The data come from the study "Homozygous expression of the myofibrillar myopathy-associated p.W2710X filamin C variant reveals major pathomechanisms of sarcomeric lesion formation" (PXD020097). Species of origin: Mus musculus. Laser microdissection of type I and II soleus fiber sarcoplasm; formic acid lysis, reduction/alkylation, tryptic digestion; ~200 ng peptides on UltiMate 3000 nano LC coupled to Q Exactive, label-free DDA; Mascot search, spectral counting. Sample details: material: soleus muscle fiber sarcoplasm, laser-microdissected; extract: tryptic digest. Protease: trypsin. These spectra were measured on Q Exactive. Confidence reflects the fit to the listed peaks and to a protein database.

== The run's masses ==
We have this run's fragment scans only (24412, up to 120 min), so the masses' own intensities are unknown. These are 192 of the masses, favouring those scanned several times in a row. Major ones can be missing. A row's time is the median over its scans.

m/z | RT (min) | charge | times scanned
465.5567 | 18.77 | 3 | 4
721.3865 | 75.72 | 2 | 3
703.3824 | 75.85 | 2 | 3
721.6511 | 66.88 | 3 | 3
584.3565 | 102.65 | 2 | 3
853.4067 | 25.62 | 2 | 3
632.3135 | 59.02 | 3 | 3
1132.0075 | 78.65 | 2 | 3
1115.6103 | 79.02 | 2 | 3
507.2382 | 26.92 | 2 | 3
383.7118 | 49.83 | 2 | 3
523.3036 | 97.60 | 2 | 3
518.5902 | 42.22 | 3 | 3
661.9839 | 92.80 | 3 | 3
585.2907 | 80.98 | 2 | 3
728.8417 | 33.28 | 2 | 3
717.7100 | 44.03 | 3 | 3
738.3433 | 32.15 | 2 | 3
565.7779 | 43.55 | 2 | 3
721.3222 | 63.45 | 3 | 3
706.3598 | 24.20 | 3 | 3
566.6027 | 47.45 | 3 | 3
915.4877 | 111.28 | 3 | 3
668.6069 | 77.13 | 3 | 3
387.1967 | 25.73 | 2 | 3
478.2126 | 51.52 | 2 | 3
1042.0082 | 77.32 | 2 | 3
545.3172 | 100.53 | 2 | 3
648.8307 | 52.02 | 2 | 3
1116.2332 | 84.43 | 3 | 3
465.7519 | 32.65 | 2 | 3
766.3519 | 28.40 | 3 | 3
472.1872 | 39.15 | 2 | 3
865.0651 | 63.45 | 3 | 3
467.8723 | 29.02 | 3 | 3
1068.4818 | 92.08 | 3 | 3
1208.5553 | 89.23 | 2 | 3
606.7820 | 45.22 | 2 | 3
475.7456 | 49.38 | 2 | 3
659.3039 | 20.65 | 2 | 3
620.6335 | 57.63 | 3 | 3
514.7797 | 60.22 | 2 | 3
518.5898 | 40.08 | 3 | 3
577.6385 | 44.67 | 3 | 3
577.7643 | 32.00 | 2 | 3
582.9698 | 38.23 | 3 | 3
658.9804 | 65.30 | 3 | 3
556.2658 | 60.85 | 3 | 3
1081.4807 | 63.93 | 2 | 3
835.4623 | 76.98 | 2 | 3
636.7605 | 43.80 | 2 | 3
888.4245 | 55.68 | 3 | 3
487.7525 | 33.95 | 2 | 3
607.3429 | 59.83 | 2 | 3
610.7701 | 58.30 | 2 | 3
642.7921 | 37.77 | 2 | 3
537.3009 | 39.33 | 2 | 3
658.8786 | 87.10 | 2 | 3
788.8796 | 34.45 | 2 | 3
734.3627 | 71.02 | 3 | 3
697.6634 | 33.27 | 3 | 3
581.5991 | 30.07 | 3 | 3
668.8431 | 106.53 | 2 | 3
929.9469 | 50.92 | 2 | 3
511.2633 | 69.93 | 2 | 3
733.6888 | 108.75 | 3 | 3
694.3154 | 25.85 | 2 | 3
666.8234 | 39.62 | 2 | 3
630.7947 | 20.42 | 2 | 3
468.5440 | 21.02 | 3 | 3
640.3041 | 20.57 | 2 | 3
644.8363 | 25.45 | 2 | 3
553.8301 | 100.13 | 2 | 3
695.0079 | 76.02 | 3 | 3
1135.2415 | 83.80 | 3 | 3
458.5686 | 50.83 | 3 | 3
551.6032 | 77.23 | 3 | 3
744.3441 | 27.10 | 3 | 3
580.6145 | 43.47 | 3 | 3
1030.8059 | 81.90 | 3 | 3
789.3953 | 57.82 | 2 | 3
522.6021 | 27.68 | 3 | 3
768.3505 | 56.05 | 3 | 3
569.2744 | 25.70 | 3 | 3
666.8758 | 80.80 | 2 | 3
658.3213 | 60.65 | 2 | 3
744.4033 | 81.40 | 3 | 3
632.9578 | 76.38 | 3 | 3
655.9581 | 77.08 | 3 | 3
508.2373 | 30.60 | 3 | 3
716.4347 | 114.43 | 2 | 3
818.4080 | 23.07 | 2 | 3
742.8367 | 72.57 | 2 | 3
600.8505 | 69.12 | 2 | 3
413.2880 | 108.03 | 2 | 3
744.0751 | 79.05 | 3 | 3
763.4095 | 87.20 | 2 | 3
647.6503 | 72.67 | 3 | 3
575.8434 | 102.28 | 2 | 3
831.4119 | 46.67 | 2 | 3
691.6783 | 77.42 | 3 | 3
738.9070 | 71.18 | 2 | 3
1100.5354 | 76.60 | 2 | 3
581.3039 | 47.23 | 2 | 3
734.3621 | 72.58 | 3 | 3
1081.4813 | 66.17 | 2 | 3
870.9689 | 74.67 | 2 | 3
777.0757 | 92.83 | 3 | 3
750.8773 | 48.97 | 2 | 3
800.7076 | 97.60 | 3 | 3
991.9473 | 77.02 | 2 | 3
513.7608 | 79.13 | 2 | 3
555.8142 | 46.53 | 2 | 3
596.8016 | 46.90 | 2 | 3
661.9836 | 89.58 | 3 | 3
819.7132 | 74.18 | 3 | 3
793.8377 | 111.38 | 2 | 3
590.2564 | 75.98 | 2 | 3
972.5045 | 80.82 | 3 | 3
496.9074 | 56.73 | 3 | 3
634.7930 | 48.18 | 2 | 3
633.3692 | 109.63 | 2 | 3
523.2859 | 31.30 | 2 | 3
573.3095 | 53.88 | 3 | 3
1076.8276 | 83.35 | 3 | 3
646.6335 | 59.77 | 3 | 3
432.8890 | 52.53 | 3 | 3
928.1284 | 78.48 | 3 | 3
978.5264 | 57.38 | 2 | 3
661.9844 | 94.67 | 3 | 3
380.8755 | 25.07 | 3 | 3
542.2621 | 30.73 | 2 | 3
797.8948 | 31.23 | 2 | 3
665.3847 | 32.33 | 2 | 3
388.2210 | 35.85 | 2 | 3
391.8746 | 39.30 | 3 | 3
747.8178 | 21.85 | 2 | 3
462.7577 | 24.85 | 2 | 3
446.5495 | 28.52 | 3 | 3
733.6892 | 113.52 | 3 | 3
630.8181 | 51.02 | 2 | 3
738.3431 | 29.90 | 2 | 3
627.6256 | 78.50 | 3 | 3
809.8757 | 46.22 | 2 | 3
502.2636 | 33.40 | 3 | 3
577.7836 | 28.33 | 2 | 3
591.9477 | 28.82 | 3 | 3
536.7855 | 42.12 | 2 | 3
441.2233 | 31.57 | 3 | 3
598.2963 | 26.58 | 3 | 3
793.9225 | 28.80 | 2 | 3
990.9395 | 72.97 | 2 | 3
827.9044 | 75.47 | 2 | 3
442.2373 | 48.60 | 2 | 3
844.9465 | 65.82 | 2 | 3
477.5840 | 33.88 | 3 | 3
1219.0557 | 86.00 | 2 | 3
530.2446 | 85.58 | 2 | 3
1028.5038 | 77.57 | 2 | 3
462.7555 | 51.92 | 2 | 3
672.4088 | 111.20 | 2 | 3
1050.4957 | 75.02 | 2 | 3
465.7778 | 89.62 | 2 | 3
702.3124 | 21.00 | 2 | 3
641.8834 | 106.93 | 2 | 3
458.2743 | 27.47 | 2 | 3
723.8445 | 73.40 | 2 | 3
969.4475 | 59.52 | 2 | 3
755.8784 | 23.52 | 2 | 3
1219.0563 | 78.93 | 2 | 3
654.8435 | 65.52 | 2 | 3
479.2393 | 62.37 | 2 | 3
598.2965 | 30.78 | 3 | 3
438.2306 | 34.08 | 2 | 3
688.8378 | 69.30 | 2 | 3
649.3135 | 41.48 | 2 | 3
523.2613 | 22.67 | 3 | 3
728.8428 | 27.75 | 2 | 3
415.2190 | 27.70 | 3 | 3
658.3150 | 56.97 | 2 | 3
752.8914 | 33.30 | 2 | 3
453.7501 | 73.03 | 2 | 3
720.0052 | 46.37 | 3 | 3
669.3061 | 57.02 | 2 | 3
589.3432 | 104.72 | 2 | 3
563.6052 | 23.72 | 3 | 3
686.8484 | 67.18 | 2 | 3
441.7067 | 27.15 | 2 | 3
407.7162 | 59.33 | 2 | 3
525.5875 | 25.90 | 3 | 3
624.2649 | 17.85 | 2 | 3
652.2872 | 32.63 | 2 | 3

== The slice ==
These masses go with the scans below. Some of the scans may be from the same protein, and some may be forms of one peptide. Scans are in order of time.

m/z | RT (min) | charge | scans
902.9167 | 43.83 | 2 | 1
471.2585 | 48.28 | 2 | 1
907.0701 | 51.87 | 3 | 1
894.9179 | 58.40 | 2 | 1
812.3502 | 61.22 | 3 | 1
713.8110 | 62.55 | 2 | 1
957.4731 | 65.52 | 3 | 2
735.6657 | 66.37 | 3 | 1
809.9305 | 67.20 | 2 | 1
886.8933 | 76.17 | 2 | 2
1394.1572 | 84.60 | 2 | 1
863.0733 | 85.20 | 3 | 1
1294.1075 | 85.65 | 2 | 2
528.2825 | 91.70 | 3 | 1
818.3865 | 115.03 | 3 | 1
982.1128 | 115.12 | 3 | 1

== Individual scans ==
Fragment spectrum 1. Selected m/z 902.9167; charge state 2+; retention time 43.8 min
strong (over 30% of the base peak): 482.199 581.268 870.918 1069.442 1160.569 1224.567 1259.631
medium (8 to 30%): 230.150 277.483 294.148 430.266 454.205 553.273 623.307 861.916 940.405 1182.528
Potential peptides:
1. ASGEHVTEEEIESLM(+15.99)K - fairly high, 90%
Protein: Troponin C, skeletal muscle (Tnnc2, P20801)
Identified fragments: {"y2-CH4SO": 230.150, "y2": 294.148, "y4-CH4SO": 430.266, "a5": 454.205, "b5": 482.199, "a6": 553.273, "b6": 581.268, "y5": 623.307, "p-CH4SO++": 870.918, "b9": 940.405, "b10": 1069.442, "y10-CH4SO": 1160.569, "b11": 1182.528, "y10": 1224.567, "y11-CH4SO": 1259.631}

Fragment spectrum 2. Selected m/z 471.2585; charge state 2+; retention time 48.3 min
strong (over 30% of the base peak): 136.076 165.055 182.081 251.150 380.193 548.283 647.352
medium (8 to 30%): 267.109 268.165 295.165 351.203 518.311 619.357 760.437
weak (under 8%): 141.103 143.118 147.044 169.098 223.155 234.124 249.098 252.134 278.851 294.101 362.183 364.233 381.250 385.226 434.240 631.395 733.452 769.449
Potential peptides:
1. AKQGYVIY - high, 98%
Protein: Large ribosomal subunit protein eL15 (Rpl15, Q9CZM2)
Identified fragments: {"Imm-Y": 136.076, "y1": 182.081, "y2": 295.165, "b5": 548.283, "a6": 619.357, "b6": 647.352, "b7": 760.437}

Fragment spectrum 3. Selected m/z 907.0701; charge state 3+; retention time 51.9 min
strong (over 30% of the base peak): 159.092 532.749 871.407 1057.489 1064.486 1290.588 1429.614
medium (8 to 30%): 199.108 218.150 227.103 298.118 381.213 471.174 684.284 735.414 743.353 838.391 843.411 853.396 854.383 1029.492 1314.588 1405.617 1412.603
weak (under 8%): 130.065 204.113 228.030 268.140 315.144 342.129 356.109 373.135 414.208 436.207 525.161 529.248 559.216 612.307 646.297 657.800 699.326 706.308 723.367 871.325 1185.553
Potential peptides:
1. QREPTMQWQEDPEPEDENVYAK - high, 99%
Protein: NADH dehydrogenase [ubiquinone] 1 beta subcomplex subunit 11, mitochondrial (Ndufb11, O09111)
Identified fragments: {"Imm-W": 159.092, "int. PT": 199.108, "y2": 218.150, "int. EP": 227.103, "b2-NH3": 268.140, "int. QW": 315.144, "int. EDP": 342.129, "int. QED": 373.135, "y3": 381.213, "b3": 414.208, "b7++": 436.207, "int. EDPE": 471.174, "b8++": 529.248, "y9++": 532.749, "int. WQED": 559.216, "b5": 612.307, "b10++": 657.800, "int. PEDENV": 684.284, "b11-H2O++": 706.308, "y6": 723.367, "b6": 743.353, "y7": 838.391, "a7": 843.411, "b7-H2O": 853.396, "b7-NH3": 854.383, "b7": 871.407, "a8": 1029.492, "b8": 1057.489, "y9": 1064.486, "b9": 1185.553, "y11": 1290.588, "b10": 1314.588, "y12": 1405.617, "b11-NH3": 1412.603, "b11": 1429.614}

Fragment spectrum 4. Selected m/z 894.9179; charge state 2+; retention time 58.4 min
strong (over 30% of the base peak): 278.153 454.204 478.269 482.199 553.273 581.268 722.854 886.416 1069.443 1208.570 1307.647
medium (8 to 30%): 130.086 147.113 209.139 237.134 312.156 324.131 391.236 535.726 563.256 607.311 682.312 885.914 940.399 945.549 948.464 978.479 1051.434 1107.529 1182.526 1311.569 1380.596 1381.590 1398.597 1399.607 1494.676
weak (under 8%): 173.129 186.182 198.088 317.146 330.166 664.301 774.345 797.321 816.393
Compared with scan 1, this peptide measures about 16.00 Da lighter. Recurring here: scan 1's b5, b6, b9, b10 and b11. Moved by the same mass: that scan's y2 to 278.153, y5 to 607.311, y10 to 1208.570.
Potential peptides:
1. ASGEHVTEEEIESLMK - high, 99%
Protein: Troponin C, skeletal muscle (Tnnc2, P20801)
Identified fragments: {"y1-NH3": 130.086, "y1": 147.113, "b3-H2O": 198.088, "int. HV-CO": 209.139, "int. HV": 237.134, "y2": 278.153, "int. VTE-H2O": 312.156, "int. GEH": 324.131, "int. VTE": 330.166, "y3": 391.236, "a5": 454.204, "y4": 478.269, "b5": 482.199, "a6": 553.273, "b6-H2O": 563.256, "b6": 581.268, "y5": 607.311, "b7-H2O": 664.301, "b7": 682.312, "y12++": 722.854, "p-H2O++": 885.914, "b9": 940.399, "y8": 978.479, "b10-H2O": 1051.434, "b10": 1069.443, "y9": 1107.529, "b11": 1182.526, "y10": 1208.570, "y11": 1307.647, "b12": 1311.569, "b13-H2O": 1380.596, "b13-H2O M+1": 1381.590, "b13": 1398.597, "b13 M+1": 1399.607}

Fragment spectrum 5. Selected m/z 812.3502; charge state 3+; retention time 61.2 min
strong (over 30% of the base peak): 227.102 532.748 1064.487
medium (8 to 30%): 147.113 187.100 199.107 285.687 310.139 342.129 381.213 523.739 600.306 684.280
Relative to scan 3, the neutral mass is about 284.16 Da lighter. The peaks in common include scan 3's y3, y9 and y9++.
Potential peptides:
1. EPTMQWQEDPEPEDENVYAK - low, 60%
Protein: NADH dehydrogenase [ubiquinone] 1 beta subcomplex subunit 11, mitochondrial (Ndufb11, O09111), if the peptide is right
Identified fragments: {"y1": 147.113, "a2": 199.107, "b2": 227.102, "b3-H2O": 310.139, "int. EDP": 342.129, "y3": 381.213, "y9-H2O++": 523.739, "y9++": 532.748, "int. PEDENV": 684.280, "y9": 1064.487}

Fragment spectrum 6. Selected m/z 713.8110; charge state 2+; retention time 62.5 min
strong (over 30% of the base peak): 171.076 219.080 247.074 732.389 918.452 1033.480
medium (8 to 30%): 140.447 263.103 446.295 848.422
Potential peptides:
1. DMFDADGGGDISVK - fairly high, 90%
Protein: Troponin C, skeletal muscle (Tnnc2, P20801)
Identified fragments: {"a2": 219.080, "b2": 247.074, "int. FD": 263.103, "y4": 446.295, "y8": 732.389, "y10": 918.452, "y11": 1033.480}

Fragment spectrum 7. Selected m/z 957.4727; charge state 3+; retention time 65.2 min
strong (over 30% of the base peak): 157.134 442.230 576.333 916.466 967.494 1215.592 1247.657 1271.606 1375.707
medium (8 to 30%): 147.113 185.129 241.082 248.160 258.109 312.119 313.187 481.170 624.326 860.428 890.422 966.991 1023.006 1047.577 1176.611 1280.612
Potential peptides: none found

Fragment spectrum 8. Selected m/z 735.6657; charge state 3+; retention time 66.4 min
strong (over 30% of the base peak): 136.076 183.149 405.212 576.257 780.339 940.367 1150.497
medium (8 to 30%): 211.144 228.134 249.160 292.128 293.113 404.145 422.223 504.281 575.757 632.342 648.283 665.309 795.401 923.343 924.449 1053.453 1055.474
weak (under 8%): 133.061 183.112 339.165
Potential peptides:
1. LYQVQYEMPLC(+57.02)DQDSTSK - high, 99%
Protein: Synaptophysin-like protein 2 (Sypl2, O89104)
Identified fragments: {"Imm-Y": 136.076, "int. PL-CO": 183.149, "int. PL": 211.144, "int. QV": 228.134, "a2": 249.160, "int. YQ": 292.128, "int. YE": 293.113, "b3": 405.212, "y4": 422.223, "b4": 504.281, "y10++": 575.757, "b5": 632.342, "y6-NH3": 648.283, "y6": 665.309, "y7": 780.339, "b6": 795.401, "y8-NH3": 923.343, "b7": 924.449, "y8": 940.367, "y9": 1053.453, "b8": 1055.474, "y10": 1150.497}

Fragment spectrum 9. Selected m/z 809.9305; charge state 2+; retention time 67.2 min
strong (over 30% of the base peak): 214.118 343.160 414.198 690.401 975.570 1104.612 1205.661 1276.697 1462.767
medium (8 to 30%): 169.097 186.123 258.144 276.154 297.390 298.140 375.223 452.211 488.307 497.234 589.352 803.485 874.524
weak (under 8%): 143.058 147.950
Potential peptides:
1. (+57.02)-VGEATETALTTLVEK - fairly high, 90%
Protein: Sarcoplasmic/endoplasmic reticulum calcium ATPase 1 (Atp2a1, Q8R429)
Identified fragments: {"a2": 186.123, "b2": 214.118, "y2-H2O": 258.144, "y2": 276.154, "b3": 343.160, "y3": 375.223, "b4": 414.198, "y4": 488.307, "b5-H2O": 497.234, "y5": 589.352, "y6": 690.401, "y7": 803.485, "y8": 874.524, "y9": 975.570, "y10": 1104.612, "y11": 1205.661, "y12": 1276.697, "y14": 1462.767}

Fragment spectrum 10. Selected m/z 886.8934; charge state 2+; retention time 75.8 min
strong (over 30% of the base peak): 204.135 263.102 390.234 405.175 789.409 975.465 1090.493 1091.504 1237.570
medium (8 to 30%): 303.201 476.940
Potential peptides: not identified

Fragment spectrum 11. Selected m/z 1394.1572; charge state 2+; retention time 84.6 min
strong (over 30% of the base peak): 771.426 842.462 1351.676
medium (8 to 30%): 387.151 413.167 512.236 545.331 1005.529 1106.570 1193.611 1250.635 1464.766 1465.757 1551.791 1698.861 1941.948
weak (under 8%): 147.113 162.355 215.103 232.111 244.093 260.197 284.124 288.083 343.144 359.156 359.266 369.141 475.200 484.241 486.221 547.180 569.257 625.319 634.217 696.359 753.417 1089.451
Potential peptides:
1. VDGDVC(+57.02)SLNEFSITGSTYAPEGEVLK - high, 99%
Protein: Sarcoplasmic/endoplasmic reticulum calcium ATPase 1 (Atp2a1, Q8R429)
Identified fragments: {"y1": 147.113, "b2": 215.103, "int. NE": 244.093, "y2": 260.197, "int. PEG": 284.124, "int. DGD": 288.083, "a4": 359.156, "y3": 359.266, "b4-H2O": 369.141, "b4": 387.151, "int. PEGE": 413.167, "int. C(+57.02)SLN": 475.200, "b5": 486.221, "int. PEGEV": 512.236, "y5": 545.331, "int. PEGEVL": 625.319, "y7-H2O": 753.417, "y7": 771.426, "y8": 842.462, "y9": 1005.529, "b10": 1089.451, "y10": 1106.570, "y11": 1193.611, "y12": 1250.635, "y13": 1351.676, "y14": 1464.766, "y14 M+1": 1465.757, "y15": 1551.791, "y16": 1698.861, "y18": 1941.948}

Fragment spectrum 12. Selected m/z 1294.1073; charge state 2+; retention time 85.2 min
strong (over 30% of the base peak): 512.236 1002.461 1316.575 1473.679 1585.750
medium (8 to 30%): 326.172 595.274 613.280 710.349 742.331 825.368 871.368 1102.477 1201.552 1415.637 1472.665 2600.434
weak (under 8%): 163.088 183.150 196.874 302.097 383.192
Potential peptides:
1. LSSGEHVDYNVDVGIPLDGETEEL - fairly high, 90%
Protein: Myozenin-1 (Myoz1, Q9JK37)
Identified fragments: {"int. DGE": 302.097, "int. PLD": 326.172, "int. PLDG": 383.192, "int. PLDGE": 512.236, "int. PLDGET": 613.280, "b7": 710.349, "b8": 825.368, "y9": 1002.461, "b10": 1102.477, "b11": 1201.552, "b12": 1316.575, "b13": 1415.637, "b14": 1472.665, "b14 M+1": 1473.679, "b15": 1585.750}

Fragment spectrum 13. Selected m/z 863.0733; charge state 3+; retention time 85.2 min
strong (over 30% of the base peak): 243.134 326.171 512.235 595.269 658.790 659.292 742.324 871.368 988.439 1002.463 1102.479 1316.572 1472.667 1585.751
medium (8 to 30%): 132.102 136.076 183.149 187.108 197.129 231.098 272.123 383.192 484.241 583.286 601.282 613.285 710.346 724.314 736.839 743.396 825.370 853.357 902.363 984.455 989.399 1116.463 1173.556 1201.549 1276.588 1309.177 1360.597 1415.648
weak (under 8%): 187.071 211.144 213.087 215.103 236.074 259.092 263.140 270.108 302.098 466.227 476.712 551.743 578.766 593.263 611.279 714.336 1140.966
Same neutral mass as scan 12, at another charge and at about the same time. The peaks in common include scan 12's b8, b10, b11, b12, b13, b14, b15 and y9.
Potential peptides:
1. LSSGEHVDYNVDVGIPLDGETEEL - high, 99%
Protein: Myozenin-1 (Myoz1, Q9JK37)
Identified fragments: {"y1": 132.102, "Imm-Y": 136.076, "int. IP-CO": 183.149, "int. GE": 187.071, "int. VD-CO": 187.108, "int. IP": 211.144, "int. ET-H2O": 213.087, "int. VD": 215.103, "int. ET": 231.098, "y2-H2O": 243.134, "int. EE": 259.092, "int. DVG": 272.123, "int. DGE": 302.098, "int. PLD": 326.171, "int. PLDG": 383.192, "int. PLDGE": 512.235, "b10++": 551.743, "a6": 583.286, "b6-H2O": 593.263, "b11++": 601.282, "b6": 611.279, "int. PLDGET": 613.285, "b12++": 658.790, "y6-H2O": 659.292, "b7": 710.346, "b14++": 736.839, "b8": 825.370, "b9": 988.439, "y9": 1002.463, "b10": 1102.479, "a11": 1173.556, "b11": 1201.549, "b12": 1316.572, "b13": 1415.648, "b14": 1472.667, "b15": 1585.751}

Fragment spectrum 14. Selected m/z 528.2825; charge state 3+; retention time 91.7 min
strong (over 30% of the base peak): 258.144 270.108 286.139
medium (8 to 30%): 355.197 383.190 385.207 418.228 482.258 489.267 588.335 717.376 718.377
Potential peptides:
1. (+57.02)-DIVPGDIVEVAVGDK - medium, 70%
Protein: Sarcoplasmic/endoplasmic reticulum calcium ATPase 1 (Atp2a1, Q8R429) (or a close relative), if the peptide is right
Identified fragments: {"a2": 258.144, "int. PGD": 270.108, "b2": 286.139, "int. PGDI": 383.190, "b3": 385.207, "y4": 418.228, "b4": 482.258, "y5": 489.267, "y6": 588.335, "y7": 717.376}

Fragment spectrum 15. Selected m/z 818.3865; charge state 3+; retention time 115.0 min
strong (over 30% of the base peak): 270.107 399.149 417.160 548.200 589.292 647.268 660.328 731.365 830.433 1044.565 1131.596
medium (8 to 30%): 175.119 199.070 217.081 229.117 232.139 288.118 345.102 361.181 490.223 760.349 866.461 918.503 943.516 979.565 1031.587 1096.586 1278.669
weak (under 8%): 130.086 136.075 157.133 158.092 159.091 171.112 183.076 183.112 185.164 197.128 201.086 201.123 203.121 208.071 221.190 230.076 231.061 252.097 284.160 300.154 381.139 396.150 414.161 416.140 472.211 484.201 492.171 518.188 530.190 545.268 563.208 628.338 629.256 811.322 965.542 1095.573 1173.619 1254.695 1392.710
Potential peptides:
1. (+27.99)-TASEMVLADDNFSTIVAAVEEGR - fairly high, 90%
Protein: Sarcoplasmic/endoplasmic reticulum calcium ATPase 1 (Atp2a1, Q8R429) (or a close relative)
Identified fragments: {"y1-NH3": 158.092, "int. VA": 171.112, "y1": 175.119, "b2-H2O": 183.076, "int. SE-H2O": 199.070, "b2": 201.086, "int. VE-CO": 201.123, "int. SE": 217.081, "int. VE": 229.117, "int. DN": 230.076, "int. DD": 231.061, "y2": 232.139, "b3-H2O": 270.107, "b3": 288.118, "int. LAD": 300.154, "int. DDN": 345.102, "y3": 361.181, "b4-H2O": 399.149, "int. ADDN": 416.140, "b4": 417.160, "y4-H2O": 472.211, "y4": 490.223, "int. DDNF": 492.171, "b5-H2O": 530.190, "b5": 548.200, "y5": 589.292, "b6-H2O": 629.256, "b6": 647.268, "y6": 660.328, "y7": 731.365, "b7": 760.349, "y8": 830.433, "y9": 943.516, "y10": 1044.565, "y11": 1131.596, "y12": 1278.669, "y13": 1392.710}

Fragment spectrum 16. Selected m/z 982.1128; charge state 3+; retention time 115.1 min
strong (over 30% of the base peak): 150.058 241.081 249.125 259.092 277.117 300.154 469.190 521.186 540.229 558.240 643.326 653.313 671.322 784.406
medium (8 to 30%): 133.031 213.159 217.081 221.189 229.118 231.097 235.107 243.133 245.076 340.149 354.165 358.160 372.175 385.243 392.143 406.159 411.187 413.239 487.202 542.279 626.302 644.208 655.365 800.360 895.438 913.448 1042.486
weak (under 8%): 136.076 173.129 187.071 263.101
Potential peptides:
1. EELDAIIEEVDEDGSGTIDFEEFLVM - fairly high, 90%
Protein: Troponin C, skeletal muscle (Tnnc2, P20801)
Identified fragments: {"y1": 150.058, "int. DA": 187.071, "int. LV": 213.159, "int. DE-CO": 217.081, "int. LD": 229.118, "a2": 231.097, "int. DF-CO": 235.107, "b2-H2O": 241.081, "int. EL": 243.133, "int. DE": 245.076, "y2": 249.125, "b2": 259.092, "int. DF": 263.101, "int. FE": 277.117, "int. LDA": 300.154, "int. ELD-H2O": 340.149, "b3-H2O": 354.165, "int. ELD": 358.160, "b3": 372.175, "int. DFE": 392.143, "int. FEE": 406.159, "int. LDAI": 413.239, "b4-H2O": 469.190, "b4": 487.202, "int. DFEE": 521.186, "b5-H2O": 540.229, "b5": 558.240, "a6": 643.326, "b6-H2O": 653.313, "b6": 671.322, "b7": 784.406, "b8-H2O": 895.438, "b8": 913.448, "b9": 1042.486}

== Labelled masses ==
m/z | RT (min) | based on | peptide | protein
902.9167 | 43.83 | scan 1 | ASGEHVTEEEIESLM(+15.99)K | Tnnc2
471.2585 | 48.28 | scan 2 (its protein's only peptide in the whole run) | AKQGYVIY | Rpl15 (rests on one peptide)
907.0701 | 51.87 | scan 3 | QREPTMQWQEDPEPEDENVYAK | Ndufb11
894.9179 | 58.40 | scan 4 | ASGEHVTEEEIESLMK | Tnnc2
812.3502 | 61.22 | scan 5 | EPTMQWQEDPEPEDENVYAK (uncertain) | Ndufb11, if the peptide is right
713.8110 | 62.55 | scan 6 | DMFDADGGGDISVK | Tnnc2
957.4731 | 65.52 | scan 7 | not assigned | -
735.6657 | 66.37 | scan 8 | LYQVQYEMPLC(+57.02)DQDSTSK | Sypl2
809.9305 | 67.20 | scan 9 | (+57.02)-VGEATETALTTLVEK | Atp2a1
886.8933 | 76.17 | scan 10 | not assigned | -
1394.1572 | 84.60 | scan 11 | VDGDVC(+57.02)SLNEFSITGSTYAPEGEVLK | Atp2a1
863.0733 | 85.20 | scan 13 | LSSGEHVDYNVDVGIPLDGETEEL | Myoz1
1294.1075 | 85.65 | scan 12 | LSSGEHVDYNVDVGIPLDGETEEL | Myoz1
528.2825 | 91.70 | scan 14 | (+57.02)-DIVPGDIVEVAVGDK (uncertain) | Atp2a1 (or a close relative), if the peptide is right
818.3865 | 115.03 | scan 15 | (+27.99)-TASEMVLADDNFSTIVAAVEEGR | Atp2a1 (or a close relative)
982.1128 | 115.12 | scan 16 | EELDAIIEEVDEDGSGTIDFEEFLVM | Tnnc2

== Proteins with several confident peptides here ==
- Scans 1, 4, 6 and 16: 3 peptides of Troponin C, skeletal muscle (Tnnc2, P20801). These scans cover residues 25-38, 54-79 and 122-137 of its 160 residues.
- Scans 9, 11 and 15: 3 peptides of Sarcoplasmic/endoplasmic reticulum calcium ATPase 1 (Atp2a1, Q8R429). These scans cover residues 372-397, 437-451 and 729-751 of its 994 residues. 1 of the peptides could also come from a close relative. Scan 14 may belong here too.